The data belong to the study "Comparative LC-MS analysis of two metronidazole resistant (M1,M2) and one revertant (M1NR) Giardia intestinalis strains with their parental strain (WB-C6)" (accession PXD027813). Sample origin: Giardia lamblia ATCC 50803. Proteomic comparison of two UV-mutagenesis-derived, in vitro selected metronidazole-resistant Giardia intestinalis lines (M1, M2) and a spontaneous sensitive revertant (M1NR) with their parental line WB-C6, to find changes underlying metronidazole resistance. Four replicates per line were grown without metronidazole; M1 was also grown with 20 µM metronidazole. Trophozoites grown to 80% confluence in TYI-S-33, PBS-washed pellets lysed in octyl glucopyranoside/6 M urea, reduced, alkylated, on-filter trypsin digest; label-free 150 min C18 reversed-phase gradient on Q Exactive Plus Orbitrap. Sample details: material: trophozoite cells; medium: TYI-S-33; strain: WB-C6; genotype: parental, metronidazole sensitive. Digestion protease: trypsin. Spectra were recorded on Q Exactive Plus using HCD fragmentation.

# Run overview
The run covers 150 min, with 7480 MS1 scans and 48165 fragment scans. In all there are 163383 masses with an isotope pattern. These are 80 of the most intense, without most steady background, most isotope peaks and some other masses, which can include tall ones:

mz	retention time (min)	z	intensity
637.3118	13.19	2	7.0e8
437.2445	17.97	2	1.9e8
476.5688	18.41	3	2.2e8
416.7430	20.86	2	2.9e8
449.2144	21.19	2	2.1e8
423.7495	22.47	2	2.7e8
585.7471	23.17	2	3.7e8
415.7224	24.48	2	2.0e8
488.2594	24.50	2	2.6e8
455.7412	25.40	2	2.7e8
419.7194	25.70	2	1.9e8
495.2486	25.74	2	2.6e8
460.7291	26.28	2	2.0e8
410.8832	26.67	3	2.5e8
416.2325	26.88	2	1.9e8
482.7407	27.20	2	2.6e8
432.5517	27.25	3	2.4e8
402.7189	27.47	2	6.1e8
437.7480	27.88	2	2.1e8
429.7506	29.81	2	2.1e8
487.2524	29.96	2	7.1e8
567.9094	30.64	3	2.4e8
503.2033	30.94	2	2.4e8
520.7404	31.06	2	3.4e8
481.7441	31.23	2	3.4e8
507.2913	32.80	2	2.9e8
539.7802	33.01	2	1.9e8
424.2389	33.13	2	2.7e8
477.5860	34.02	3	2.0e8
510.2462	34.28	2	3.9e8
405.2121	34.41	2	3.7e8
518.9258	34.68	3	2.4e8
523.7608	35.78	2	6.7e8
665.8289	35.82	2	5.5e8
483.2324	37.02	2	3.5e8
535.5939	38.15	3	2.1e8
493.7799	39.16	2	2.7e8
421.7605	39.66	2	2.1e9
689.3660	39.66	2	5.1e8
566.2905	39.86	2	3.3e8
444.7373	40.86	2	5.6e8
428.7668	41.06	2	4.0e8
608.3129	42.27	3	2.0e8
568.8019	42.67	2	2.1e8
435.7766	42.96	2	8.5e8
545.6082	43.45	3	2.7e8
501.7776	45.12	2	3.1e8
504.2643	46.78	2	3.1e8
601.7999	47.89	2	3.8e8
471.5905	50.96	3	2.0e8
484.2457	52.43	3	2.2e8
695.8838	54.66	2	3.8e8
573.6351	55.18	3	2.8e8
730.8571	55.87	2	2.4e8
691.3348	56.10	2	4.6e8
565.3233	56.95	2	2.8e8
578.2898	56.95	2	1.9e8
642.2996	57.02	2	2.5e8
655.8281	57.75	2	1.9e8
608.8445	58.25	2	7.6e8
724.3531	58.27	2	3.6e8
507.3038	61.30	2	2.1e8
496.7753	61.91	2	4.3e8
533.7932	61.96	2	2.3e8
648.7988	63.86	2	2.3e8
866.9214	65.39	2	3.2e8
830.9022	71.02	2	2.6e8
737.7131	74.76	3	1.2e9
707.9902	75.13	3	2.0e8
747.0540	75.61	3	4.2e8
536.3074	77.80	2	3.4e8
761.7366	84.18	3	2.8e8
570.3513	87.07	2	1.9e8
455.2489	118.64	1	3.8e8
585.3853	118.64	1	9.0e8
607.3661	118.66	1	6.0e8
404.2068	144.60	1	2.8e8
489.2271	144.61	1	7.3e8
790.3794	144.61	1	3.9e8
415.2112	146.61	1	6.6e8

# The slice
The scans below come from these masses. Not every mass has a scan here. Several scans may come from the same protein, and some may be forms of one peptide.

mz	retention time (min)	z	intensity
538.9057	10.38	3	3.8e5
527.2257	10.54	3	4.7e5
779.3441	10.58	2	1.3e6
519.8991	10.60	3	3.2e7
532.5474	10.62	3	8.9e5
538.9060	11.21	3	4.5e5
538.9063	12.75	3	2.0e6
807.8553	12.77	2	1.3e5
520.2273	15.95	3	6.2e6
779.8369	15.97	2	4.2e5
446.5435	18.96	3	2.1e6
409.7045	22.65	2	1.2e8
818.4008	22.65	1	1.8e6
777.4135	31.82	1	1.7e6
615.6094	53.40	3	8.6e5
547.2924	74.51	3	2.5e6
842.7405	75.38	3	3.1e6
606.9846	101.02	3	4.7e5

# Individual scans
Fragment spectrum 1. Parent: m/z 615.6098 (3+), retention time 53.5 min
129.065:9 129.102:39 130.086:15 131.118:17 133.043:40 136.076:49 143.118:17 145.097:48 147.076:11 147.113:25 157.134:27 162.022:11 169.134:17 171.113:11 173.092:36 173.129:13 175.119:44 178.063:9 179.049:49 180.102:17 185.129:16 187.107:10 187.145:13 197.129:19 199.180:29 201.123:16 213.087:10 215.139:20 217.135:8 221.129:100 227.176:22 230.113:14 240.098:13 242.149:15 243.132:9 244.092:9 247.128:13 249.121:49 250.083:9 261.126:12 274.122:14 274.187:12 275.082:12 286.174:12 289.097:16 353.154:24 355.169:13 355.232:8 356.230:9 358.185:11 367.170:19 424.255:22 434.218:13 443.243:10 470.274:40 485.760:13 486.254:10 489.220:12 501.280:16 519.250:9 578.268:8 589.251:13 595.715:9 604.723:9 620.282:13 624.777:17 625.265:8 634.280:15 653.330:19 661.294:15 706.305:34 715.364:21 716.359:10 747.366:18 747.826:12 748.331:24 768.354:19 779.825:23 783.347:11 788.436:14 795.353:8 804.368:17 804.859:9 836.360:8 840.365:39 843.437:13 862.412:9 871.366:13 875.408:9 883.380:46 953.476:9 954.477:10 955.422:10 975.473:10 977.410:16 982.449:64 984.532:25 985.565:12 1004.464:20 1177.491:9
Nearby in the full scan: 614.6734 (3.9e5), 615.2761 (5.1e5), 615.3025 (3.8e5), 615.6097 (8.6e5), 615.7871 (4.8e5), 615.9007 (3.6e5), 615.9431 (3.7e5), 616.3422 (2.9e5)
Assignment: TALM(+15.99)YAAEHGYADC(+57.02)VR isolated at M+1
Estimated confidence: very high
Fragment annotation: immonium C(cam) = 133.043, immonium Y = 136.076, a2 = 145.097, b2 = 173.092, y1 = 175.119, y2 = 274.187, b3 = 286.174, y3 = 434.218, y8^2+ = 489.220, b5-H2O = 578.268, y10^2+ = 589.251, y5 = 620.282, y11^2+ = 624.777, y12^2+ = 706.305, y13-CH4SO^2+ = 747.826, y13-CH4SO^2+ M+1 = 748.331, y13^2+ = 779.825, y6 = 783.347, y14-CH4SO^2+ = 804.368, y14^2+ = 836.360, y7 = 840.365, y8 = 977.410, b9 = 1004.464, y10 = 1177.491

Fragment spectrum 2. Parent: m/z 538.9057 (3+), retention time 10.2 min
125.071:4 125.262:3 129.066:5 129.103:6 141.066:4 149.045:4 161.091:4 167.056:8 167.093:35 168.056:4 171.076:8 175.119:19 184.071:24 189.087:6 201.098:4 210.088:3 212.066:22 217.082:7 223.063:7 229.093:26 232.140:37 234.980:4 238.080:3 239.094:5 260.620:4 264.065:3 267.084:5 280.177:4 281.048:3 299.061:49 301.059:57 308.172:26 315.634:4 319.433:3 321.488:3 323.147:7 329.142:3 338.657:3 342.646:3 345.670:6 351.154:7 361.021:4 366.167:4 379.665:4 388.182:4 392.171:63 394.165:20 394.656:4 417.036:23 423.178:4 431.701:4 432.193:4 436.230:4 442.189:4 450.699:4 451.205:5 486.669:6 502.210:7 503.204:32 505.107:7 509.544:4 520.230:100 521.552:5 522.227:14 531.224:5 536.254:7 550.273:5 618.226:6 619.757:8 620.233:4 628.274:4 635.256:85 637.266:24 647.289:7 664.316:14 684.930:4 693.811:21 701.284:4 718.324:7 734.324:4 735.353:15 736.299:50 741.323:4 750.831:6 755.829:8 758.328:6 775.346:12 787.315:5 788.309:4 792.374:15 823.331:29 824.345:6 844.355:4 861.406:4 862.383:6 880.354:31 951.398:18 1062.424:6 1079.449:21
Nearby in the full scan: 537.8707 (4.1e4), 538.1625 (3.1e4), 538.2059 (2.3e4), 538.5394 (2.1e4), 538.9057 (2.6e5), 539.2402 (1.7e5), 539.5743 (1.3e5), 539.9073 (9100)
Assignment: NNLH(+57.02)QAGSTDQC(+57.02)GR
Estimated confidence: high
Fragment annotation: int(AG) = 129.066, int(ST-CO) = 161.091, int(ST-H2O) = 171.076, y1 = 175.119, int(ST) = 189.087, a2 = 201.098, b2-NH3 = 212.066, int(TD) = 217.082, b2 = 229.093, y2 = 232.140, y4^2+ = 260.620, int(LH(+57.02)-CO) = 280.177, int(LH(+57.02)) = 308.172, int(H(+57.02)Q) = 323.147, b7-NH3^2+ = 388.182, y3 = 392.171, int(LH(+57.02)Q) = 436.230, int(H(+57.02)QAG) = 451.205, y4-NH3 = 503.204, y4 = 520.230, y10-H2O^2+ = 531.224, b4 = 536.254, int(NLH(+57.02)Q) = 550.273, y5-NH3 = 618.226, y5 = 635.256, y11^2+ = 637.266, b5-NH3 = 647.289, b5 = 664.316, y12^2+ = 693.811, b6-NH3 = 718.324, b6 = 735.353, y6 = 736.299, y13^2+ = 750.831, b7-NH3 = 775.346, b7 = 792.374, y7 = 823.331, b8-H2O = 861.406, b8-NH3 = 862.383, y8 = 880.354, y9 = 951.398, y10-NH3 = 1062.424, y10 = 1079.449

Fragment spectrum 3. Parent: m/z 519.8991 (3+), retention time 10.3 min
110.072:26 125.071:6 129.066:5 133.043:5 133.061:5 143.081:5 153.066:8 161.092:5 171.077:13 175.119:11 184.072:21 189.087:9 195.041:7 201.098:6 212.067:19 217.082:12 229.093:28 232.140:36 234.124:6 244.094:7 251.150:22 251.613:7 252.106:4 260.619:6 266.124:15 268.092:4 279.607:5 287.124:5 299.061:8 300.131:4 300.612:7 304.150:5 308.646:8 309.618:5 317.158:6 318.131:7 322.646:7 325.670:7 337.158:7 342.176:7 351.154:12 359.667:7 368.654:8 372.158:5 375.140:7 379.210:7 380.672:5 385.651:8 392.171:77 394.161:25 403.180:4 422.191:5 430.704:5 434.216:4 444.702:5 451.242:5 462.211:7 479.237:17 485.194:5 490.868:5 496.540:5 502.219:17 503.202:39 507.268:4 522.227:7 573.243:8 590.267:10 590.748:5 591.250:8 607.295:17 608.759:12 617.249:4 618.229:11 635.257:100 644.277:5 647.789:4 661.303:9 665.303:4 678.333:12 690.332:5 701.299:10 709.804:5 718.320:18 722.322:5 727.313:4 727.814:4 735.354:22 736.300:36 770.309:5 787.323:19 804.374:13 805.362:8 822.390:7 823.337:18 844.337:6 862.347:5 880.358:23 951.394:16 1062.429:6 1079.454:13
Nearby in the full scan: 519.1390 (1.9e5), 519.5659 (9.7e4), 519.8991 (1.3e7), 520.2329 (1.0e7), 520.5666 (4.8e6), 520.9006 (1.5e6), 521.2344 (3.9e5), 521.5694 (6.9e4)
Compared with scan 2, this peptide measures about 57.02 Da lighter. Recurring here: that scan's y3, y4^2+, y5, y6, y7, y8, y9 and y10. Shifted by that mass, divided by the ion's charge: that scan's b4 to 479.237, b5 to 607.295, b6 to 678.333, b7 to 735.354, y11^2+ to 608.759.
Assignment: NNLHQAGSTDQC(+57.02)GR
Estimated confidence: very high
Fragment annotation: immonium H = 110.072, int(AG) = 129.066, immonium C(cam) = 133.043, int(ST-CO) = 161.092, int(ST-H2O) = 171.077, y1 = 175.119, int(ST) = 189.087, a2 = 201.098, b2-NH3 = 212.067, int(TD) = 217.082, b2 = 229.093, y2 = 232.140, int(DQ) = 244.094, int(LH) = 251.150, y4-NH3^2+ = 252.106, y4^2+ = 260.619, int(HQ) = 266.124, b5^2+ = 304.150, y5-NH3^2+ = 309.618, y5^2+ = 318.131, b3 = 342.176, b7-NH3^2+ = 359.667, y6^2+ = 368.654, int(LHQ) = 379.210, y3 = 392.171, b8-NH3^2+ = 403.180, a4 = 451.242, b4 = 479.237, y4-H2O = 502.219, y4-NH3 = 503.202, b5-NH3 = 590.267, b5 = 607.295, y11^2+ = 608.759, y5-H2O = 617.249, y5-NH3 = 618.229, y5 = 635.257, b6-NH3 = 661.303, y12^2+ = 665.303, b6 = 678.333, b7-NH3 = 718.320, y13^2+ = 722.322, b7 = 735.354, y6 = 736.300, b8-H2O = 804.374, b8-NH3 = 805.362, b8 = 822.390, y7 = 823.337, y8-H2O = 862.347, y8 = 880.358, y9 = 951.394, y10-NH3 = 1062.429, y10 = 1079.454

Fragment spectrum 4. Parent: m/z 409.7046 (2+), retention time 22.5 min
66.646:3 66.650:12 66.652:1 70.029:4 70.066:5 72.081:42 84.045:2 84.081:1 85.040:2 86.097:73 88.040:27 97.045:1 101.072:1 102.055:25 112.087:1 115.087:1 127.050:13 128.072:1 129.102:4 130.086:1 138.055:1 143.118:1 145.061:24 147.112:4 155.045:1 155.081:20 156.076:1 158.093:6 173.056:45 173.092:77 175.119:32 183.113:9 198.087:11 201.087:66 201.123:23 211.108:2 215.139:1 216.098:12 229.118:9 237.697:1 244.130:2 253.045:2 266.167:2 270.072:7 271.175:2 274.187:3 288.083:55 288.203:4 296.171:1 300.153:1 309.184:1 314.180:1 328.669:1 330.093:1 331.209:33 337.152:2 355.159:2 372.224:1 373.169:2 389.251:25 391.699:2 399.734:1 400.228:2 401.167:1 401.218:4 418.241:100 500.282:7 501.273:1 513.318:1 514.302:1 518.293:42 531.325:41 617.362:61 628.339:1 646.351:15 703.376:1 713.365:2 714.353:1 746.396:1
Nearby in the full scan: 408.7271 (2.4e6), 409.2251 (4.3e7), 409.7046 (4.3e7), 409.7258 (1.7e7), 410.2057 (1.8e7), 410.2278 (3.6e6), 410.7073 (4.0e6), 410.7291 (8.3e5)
Assignment: DGDLSGVR
Estimated confidence: very high
Fragment annotation: immonium V = 72.081, immonium L/I = 86.097, a1 = 88.040, immonium R-NH3 = 112.087, a2 = 145.061, b2-H2O = 155.045, y1-NH3 = 158.093, b2 = 173.056, y1 = 175.119, int(LS-H2O) = 183.113, int(LS) = 201.123, int(DL) = 229.118, int(SGV) = 244.130, y5^2+ = 266.167, b3-H2O = 270.072, y2 = 274.187, b3 = 288.083, y3-NH3 = 314.180, y3 = 331.209, a4 = 373.169, y4-H2O = 400.228, b4 = 401.167, y4-NH3 = 401.218, y4 = 418.241, y5-H2O = 513.318, y5-NH3 = 514.302, y5 = 531.325, y6-H2O = 628.339, y6 = 646.351, y7 = 703.376
Looks chimeric with: AEVETLR (2+), giving b2 = 201.087, y2 = 288.203, b3 = 300.153, y3 = 389.251, y4 = 518.293, y5 = 617.362

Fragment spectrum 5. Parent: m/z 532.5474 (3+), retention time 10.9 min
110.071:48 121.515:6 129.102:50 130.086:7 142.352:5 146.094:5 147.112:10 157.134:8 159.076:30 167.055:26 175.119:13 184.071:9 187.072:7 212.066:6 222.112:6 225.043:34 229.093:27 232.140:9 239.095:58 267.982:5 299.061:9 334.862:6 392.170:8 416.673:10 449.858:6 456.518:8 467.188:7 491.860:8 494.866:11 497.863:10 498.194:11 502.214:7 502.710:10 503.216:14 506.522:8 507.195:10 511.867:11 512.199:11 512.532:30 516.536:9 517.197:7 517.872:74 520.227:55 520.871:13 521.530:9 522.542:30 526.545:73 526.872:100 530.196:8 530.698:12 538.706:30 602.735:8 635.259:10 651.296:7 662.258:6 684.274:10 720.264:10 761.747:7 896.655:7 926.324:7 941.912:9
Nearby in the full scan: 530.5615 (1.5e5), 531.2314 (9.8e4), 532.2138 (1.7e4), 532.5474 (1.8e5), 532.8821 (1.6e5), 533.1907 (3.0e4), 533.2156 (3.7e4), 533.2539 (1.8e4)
Assignment: NNLHQAGSTDQC(+57.02)GR plus a calcium ion in place of two protons (+37.947 Da), site not determined
Estimated confidence: low
Fragment annotation: immonium H = 110.071, y1 = 175.119, b2-NH3 = 212.066, b2 = 229.093, y2 = 232.140, y3 = 392.170, y12^3+ = 456.518, y4-H2O = 502.214, y4 = 520.227, precursor-H2O^3+ = 526.545, precursor-NH3^3+ = 526.872, b10-NH3^2+ = 530.196, b10^2+ = 538.706, b11^2+ = 602.735, y12^2+ = 684.274

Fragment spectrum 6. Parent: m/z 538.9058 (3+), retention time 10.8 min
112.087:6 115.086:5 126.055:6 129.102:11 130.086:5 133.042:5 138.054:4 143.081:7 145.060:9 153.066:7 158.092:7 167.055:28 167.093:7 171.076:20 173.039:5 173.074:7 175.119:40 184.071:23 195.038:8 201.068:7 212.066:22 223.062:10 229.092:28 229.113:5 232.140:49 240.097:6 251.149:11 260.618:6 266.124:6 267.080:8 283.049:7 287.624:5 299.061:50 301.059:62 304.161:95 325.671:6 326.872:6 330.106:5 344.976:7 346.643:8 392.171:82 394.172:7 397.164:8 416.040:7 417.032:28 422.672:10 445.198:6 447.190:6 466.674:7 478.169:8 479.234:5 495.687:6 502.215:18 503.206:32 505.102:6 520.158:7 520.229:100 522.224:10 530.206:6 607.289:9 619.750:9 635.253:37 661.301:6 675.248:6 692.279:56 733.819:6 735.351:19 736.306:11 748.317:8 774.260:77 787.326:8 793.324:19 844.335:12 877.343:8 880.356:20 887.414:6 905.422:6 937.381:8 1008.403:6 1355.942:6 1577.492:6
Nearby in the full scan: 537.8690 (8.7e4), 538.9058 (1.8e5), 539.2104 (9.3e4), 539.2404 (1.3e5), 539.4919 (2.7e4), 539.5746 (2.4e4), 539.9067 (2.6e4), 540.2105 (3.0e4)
The same precursor as scan 2. A modification may sit on another residue here, which would move the fragments between the two sites. Recurring here: that scan's b2, y1, y2, y3, y4 and y4^2+.
Assignment: NNLHQAGSTD(+57.02)QC(+57.02)GR
Estimated confidence: moderate
Fragment annotation: immonium R-NH3 = 112.087, immonium C(cam) = 133.042, int(GS) = 145.060, y1-NH3 = 158.092, y1 = 175.119, b2-NH3 = 212.066, b2 = 229.092, y2 = 232.140, int(LH) = 251.149, y4^2+ = 260.618, int(HQ) = 266.124, y5^2+ = 346.643, y3 = 392.171, y6^2+ = 397.164, b4 = 479.234, y4-H2O = 502.215, y4-NH3 = 503.206, y4 = 520.229, b5 = 607.289, b6-NH3 = 661.301, y5-NH3 = 675.248, y5 = 692.279, b7 = 735.351, y6 = 793.324, y7 = 880.356, b9-H2O = 905.422, y8 = 937.381

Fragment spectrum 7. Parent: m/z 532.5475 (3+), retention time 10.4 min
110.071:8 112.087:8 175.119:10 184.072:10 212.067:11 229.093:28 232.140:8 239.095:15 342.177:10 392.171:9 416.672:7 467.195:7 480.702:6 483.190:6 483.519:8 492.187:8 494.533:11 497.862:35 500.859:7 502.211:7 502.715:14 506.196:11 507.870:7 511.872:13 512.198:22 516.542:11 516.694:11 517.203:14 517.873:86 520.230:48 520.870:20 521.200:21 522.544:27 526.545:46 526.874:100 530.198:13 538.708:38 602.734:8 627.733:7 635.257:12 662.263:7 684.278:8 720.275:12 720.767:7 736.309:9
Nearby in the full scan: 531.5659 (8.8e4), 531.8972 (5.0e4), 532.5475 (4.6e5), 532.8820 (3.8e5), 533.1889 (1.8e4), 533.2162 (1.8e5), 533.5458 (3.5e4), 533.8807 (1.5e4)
Assignment: unidentified

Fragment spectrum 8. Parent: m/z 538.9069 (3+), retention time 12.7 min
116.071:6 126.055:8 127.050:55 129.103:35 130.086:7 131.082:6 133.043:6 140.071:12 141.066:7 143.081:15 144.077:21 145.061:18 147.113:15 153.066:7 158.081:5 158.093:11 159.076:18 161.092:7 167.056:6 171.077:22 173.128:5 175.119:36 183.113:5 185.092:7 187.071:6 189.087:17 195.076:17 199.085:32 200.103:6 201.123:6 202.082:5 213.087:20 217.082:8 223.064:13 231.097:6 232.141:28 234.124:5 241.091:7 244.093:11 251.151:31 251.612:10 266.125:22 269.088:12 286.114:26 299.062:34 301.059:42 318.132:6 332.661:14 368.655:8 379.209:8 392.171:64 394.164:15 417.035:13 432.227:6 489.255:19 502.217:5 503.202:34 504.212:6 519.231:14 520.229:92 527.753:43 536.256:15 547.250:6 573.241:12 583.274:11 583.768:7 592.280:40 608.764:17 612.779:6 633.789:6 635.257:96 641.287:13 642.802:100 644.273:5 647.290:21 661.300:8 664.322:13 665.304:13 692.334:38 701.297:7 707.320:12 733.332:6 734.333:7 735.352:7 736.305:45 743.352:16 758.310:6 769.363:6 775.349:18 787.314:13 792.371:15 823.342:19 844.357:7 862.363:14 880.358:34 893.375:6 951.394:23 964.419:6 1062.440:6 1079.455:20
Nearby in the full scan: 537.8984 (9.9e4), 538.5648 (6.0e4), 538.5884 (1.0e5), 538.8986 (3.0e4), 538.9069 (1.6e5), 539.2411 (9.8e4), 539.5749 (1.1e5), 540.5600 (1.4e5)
The same precursor as scan 2, but 2 min later. A modification may sit on another residue here, which would move the fragments between the two sites. Shared peaks include that scan's y3, y4, y5, y6, y7, y8, y9 and y10.
Assignment: (+57.02)-NNLHQAGSTDQC(+57.02)GR
Estimated confidence: moderate
Fragment annotation: int(GS-H2O) = 127.050, immonium C(cam) = 133.043, a1 = 144.077, int(GS) = 145.061, y1-NH3 = 158.093, int(ST-CO) = 161.092, int(ST-H2O) = 171.077, y1 = 175.119, int(ST) = 189.087, int(QA) = 200.103, int(TD) = 217.082, y2 = 232.141, int(DQ) = 244.093, int(LH) = 251.151, int(HQ) = 266.125, b2-NH3 = 269.088, b2 = 286.114, y5^2+ = 318.132, b5^2+ = 332.661, y6^2+ = 368.655, int(LHQ) = 379.209, y3 = 392.171, y4-H2O = 502.217, y4-NH3 = 503.202, b4-NH3 = 519.231, y4 = 520.229, b4 = 536.256, y11^2+ = 608.764, y5 = 635.257, b5-NH3 = 647.290, b5 = 664.322, y12^2+ = 665.304, b6 = 735.352, y6 = 736.305, b7-NH3 = 775.349, b7 = 792.371, y7 = 823.342, y8 = 880.358, y9 = 951.394, y10-NH3 = 1062.440, y10 = 1079.455

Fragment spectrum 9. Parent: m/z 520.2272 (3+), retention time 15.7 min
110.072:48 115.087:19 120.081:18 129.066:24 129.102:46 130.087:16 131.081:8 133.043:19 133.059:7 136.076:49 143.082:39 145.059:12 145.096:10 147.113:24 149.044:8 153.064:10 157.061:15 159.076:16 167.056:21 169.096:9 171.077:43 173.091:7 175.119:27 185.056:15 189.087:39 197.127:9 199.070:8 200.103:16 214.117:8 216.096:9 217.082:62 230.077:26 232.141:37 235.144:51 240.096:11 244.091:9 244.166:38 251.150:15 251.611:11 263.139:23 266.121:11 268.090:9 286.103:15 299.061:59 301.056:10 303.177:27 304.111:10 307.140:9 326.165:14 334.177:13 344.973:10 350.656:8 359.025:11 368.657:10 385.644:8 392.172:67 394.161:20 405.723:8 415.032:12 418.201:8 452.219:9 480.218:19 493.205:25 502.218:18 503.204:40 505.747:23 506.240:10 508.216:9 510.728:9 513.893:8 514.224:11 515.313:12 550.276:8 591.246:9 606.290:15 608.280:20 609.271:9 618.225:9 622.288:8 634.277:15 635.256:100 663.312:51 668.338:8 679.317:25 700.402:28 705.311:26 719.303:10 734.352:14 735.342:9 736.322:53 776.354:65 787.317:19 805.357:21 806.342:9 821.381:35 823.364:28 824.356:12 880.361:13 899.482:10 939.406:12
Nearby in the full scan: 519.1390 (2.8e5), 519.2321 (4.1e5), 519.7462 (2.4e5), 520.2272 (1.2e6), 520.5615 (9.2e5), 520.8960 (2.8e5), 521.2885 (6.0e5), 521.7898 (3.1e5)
Relative to scan 3, this peptide measures about 0.98 Da heavier. The peaks in common include scan 3's y1, y2, y3, y5, y6^2+ and y8. Shifted by that mass: that scan's b2 to 230.077, b4 to 480.218, b5 to 608.280, b6 to 679.317, b8 to 823.364.
Assignment: N(+0.98)NLHQAGSTDQC(+57.02)GR
Estimated confidence: low
Close rivals: NN(+0.98)LHQAGSTDQC(+57.02)GR, low
These differ only in where the modification sits.
Fragment annotation (top candidate): immonium H = 110.072, immonium C(cam) = 133.043, y1 = 175.119, int(AGS) = 216.096, b2 = 230.077, y2 = 232.141, y6^2+ = 368.657, y3 = 392.172, b4 = 480.218, y4-H2O = 502.218, y4-NH3 = 503.204, precursor-H2O^3+ = 514.224, b5 = 608.280, y5-NH3 = 618.225, y5 = 635.256, b6 = 679.317, b8-H2O = 805.357, b8-NH3 = 806.342, b8 = 823.364, y8 = 880.361

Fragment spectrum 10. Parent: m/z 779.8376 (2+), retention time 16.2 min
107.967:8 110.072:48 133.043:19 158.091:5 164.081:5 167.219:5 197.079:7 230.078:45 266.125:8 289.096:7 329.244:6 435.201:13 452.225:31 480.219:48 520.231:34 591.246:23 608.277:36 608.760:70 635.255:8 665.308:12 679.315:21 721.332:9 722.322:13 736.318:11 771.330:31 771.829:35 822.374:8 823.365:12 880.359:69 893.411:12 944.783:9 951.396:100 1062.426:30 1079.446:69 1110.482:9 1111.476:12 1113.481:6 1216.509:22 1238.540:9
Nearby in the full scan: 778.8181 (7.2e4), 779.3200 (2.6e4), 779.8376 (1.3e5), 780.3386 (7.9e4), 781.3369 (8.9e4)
Compared with scan 3, the neutral mass is about 0.99 Da heavier. Shared peaks include that scan's y5, y8, y9, y10, y11^2+, y12^2+ and y13^2+. Moved by the same mass: that scan's b2 to 230.078, b4 to 480.219, b5 to 608.277, b6 to 679.315, b8 to 823.365.
Assignment: N(+0.98)NLHQAGSTDQC(+57.02)GR
Estimated confidence: high
Close rivals: NN(+0.98)LHQAGSTDQC(+57.02)GR, very low
These differ only in where the modification sits.
Fragment annotation (top candidate): immonium H = 110.072, immonium C(cam) = 133.043, y1-NH3 = 158.091, b2 = 230.078, int(HQ) = 266.125, int(QC(+57.02)) = 289.096, a4 = 452.225, b4 = 480.219, y4 = 520.231, b5-NH3 = 591.246, b5 = 608.277, y11^2+ = 608.760, y5 = 635.255, y12^2+ = 665.308, b6 = 679.315, y13^2+ = 722.322, precursor-NH3^2+ = 771.330, precursor-NH3^2+ M+1 = 771.829, b8 = 823.365, y8 = 880.359, y9 = 951.396, y10-NH3 = 1062.426, y10 = 1079.446, y11 = 1216.509

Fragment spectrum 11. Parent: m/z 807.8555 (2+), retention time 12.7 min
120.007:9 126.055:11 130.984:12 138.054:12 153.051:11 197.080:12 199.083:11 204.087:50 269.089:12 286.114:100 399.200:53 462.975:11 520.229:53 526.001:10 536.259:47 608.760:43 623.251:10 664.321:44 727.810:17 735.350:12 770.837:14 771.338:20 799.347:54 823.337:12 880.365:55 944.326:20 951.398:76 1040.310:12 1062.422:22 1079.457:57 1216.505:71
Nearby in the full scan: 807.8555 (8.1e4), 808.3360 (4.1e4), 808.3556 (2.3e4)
Same neutral mass as scan 2, in a different charge state, but 3 min later. A modification may sit on another residue here, which would move the fragments between the two sites. The peaks in common include that scan's b4, b5, b6, y4, y7, y8, y9 and y10.
Assignment: (+57.02)-NNLHQAGSTDQC(+57.02)GR
Estimated confidence: moderate
Fragment annotation: b2-NH3 = 269.089, b2 = 286.114, b3 = 399.200, y4 = 520.229, b4 = 536.259, y11^2+ = 608.760, b5 = 664.321, b6 = 735.350, precursor-NH3^2+ = 799.347, y7 = 823.337, y8 = 880.365, y9 = 951.398, y10-NH3 = 1062.422, y10 = 1079.457, y11 = 1216.505

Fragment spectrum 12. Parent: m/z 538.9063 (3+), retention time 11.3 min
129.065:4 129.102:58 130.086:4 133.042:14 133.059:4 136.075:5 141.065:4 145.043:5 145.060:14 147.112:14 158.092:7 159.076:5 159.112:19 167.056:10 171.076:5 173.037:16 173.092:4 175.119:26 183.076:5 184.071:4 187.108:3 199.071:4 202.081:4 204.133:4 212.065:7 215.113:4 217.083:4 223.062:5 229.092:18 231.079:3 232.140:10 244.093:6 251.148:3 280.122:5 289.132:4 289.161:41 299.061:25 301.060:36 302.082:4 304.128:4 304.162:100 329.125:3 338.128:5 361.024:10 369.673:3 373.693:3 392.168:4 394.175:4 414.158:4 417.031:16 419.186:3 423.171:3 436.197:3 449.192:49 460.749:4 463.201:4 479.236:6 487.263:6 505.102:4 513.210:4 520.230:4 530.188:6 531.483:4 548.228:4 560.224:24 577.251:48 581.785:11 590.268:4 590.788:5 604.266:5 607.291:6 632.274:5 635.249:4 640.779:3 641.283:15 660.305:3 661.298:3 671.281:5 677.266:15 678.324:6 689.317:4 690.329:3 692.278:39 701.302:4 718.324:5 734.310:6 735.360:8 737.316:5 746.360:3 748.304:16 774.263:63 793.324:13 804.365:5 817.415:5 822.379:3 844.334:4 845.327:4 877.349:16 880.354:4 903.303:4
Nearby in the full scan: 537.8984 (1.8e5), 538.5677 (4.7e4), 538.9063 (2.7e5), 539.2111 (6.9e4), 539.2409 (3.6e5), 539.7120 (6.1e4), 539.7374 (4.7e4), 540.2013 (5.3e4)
Assignment: unknown

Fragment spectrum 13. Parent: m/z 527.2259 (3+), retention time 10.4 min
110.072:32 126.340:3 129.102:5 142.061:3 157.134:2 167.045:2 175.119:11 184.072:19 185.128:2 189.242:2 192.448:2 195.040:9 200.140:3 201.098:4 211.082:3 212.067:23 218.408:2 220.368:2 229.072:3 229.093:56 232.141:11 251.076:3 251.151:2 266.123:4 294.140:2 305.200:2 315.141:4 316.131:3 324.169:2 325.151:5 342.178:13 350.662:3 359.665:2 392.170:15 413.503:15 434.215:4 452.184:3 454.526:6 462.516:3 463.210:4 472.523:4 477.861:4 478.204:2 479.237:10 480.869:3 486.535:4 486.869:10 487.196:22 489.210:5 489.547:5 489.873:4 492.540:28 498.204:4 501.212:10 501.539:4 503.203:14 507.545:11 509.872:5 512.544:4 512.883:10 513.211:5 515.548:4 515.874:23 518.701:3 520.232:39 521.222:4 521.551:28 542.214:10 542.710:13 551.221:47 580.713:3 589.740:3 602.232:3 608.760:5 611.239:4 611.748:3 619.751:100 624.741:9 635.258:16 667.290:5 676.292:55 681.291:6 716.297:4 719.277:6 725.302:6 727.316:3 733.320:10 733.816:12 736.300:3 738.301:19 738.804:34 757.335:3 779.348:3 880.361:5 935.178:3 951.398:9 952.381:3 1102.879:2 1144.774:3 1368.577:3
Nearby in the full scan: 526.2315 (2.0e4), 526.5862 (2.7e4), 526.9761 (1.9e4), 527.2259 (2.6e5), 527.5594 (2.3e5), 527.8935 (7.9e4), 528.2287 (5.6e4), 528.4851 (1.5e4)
Assignment: unknown

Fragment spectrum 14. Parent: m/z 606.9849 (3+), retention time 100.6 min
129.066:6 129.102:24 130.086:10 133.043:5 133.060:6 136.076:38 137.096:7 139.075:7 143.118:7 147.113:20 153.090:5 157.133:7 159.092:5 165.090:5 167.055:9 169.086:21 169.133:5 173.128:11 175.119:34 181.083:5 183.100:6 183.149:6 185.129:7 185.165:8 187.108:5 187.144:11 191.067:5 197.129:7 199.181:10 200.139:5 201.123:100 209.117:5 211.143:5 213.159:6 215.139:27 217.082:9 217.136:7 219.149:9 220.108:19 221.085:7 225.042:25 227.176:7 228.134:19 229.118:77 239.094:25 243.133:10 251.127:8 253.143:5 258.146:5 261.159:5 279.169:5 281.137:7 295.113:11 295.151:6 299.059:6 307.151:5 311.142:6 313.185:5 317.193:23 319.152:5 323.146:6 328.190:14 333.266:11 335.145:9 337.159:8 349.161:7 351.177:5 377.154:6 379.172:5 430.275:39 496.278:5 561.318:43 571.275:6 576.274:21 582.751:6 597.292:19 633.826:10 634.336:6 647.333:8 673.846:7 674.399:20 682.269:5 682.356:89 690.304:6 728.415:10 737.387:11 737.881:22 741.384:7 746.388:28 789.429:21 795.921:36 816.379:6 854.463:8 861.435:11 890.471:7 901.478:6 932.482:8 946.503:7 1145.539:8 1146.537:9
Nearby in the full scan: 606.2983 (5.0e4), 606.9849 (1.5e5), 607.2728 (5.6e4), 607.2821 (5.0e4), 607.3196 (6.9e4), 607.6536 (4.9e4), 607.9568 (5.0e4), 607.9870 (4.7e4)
Assignment: no reliable match

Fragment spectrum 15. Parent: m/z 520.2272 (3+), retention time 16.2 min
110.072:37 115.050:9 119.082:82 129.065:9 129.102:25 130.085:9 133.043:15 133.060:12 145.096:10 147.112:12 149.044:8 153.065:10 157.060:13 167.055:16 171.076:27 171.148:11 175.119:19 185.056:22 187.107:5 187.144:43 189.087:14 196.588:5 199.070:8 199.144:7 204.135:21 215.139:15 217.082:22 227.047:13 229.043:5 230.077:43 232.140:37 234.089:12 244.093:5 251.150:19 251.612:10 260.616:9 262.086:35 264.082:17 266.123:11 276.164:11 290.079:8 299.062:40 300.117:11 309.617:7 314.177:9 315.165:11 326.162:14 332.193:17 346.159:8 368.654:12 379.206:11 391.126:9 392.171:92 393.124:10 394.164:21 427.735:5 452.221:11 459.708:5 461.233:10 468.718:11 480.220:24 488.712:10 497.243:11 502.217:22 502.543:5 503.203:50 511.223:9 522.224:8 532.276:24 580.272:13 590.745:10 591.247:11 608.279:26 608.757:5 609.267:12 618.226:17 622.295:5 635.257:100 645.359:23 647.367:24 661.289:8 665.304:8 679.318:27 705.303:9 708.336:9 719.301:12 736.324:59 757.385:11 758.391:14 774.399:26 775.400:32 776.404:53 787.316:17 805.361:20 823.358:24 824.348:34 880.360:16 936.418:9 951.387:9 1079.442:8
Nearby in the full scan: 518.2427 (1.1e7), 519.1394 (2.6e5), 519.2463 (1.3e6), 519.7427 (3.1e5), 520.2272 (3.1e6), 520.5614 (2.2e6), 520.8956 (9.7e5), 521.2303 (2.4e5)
The same neutral mass as scan 10, in a different charge state and at about the same time. Recurring here: that scan's b6, b8, y5, y8, y9, y10, y11^2+ and y12^2+.
Assignment: N(+0.98)NLHQAGSTDQC(+57.02)GR
Estimated confidence: low
Close rivals: NN(+0.98)LHQAGSTDQC(+57.02)GR, low
These differ only in where the modification sits.
Fragment annotation (top candidate): immonium H = 110.072, immonium C(cam) = 133.043, y1 = 175.119, y3^2+ = 196.588, b2 = 230.077, y2 = 232.140, y4^2+ = 260.616, y5-NH3^2+ = 309.617, a3 = 315.165, y6^2+ = 368.654, int(LHQ) = 379.206, y3 = 392.171, b4 = 480.220, y4-H2O = 502.217, y4-NH3 = 503.203, b10-H2O^2+ = 511.223, b5-NH3 = 591.247, b5 = 608.279, y11^2+ = 608.757, y5-NH3 = 618.226, y5 = 635.257, y12^2+ = 665.304, b6 = 679.318, b7-NH3 = 719.301, b7 = 736.324, b8-H2O = 805.361, b8 = 823.358, y8 = 880.360, y9 = 951.387, y10 = 1079.442

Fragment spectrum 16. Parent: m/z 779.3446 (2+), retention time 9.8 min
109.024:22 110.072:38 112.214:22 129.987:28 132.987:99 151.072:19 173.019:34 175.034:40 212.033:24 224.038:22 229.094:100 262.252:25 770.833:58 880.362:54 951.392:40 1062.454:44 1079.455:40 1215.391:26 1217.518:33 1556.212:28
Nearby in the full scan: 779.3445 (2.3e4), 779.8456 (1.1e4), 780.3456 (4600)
The same neutral mass as scan 3, in a different charge state and at about the same time. Recurring here: scan 3's b2, y8, y9 and y10.
Assignment: NNLHQAGSTDQC(+57.02)GR
Estimated confidence: high
Fragment annotation: immonium H = 110.072, b2 = 229.094, precursor-NH3^2+ = 770.833, y8 = 880.362, y9 = 951.392, y10 = 1079.455

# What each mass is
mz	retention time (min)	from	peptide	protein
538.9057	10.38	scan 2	NNLH(+57.02)QAGSTDQC(+57.02)GR	Kinase, NEK (A8BH19)
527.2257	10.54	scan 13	no label	-
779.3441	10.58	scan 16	NNLHQAGSTDQC(+57.02)GR	Kinase, NEK (A8BH19)
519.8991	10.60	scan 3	NNLHQAGSTDQC(+57.02)GR	Kinase, NEK (A8BH19)
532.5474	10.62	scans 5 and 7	NNLHQAGSTDQC(+57.02)GR and a calcium ion in place of two protons (+37.947 Da), position not fixed by the fragments (only a guess)	Kinase, NEK (A8BH19), if the peptide is right
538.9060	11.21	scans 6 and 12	NNLHQAGSTD(+57.02)QC(+57.02)GR (uncertain)	Kinase, NEK (A8BH19), if the peptide is right
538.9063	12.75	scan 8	(+57.02)-NNLHQAGSTDQC(+57.02)GR (uncertain)	Kinase, NEK (A8BH19), if the peptide is right
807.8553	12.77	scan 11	(+57.02)-NNLHQAGSTDQC(+57.02)GR (uncertain)	Kinase, NEK (A8BH19), if the peptide is right
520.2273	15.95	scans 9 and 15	N(+0.98)NLHQAGSTDQC(+57.02)GR (site uncertain)	Kinase, NEK (A8BH19)
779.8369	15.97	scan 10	N(+0.98)NLHQAGSTDQC(+57.02)GR (site uncertain)	Kinase, NEK (A8BH19)
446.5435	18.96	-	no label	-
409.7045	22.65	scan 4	DGDLSGVR	Kinase, NEK (A8BH19)
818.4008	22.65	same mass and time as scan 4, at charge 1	DGDLSGVR	Kinase, NEK (A8BH19)
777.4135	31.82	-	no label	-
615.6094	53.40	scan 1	TALM(+15.99)YAAEHGYADC(+57.02)VR isolated at M+1	Kinase, NEK (A8BH19)
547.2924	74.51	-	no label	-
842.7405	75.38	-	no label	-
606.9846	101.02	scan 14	no label	-

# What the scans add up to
- Scans 1, 2, 3, 4, 9, 10, 15 and 16: 3 peptides of Kinase, NEK (GL50803_0015409, A8BH19). These scans cover residues 332-369 of its 515 residues. Scans 5, 6, 8 and 11 may belong here too.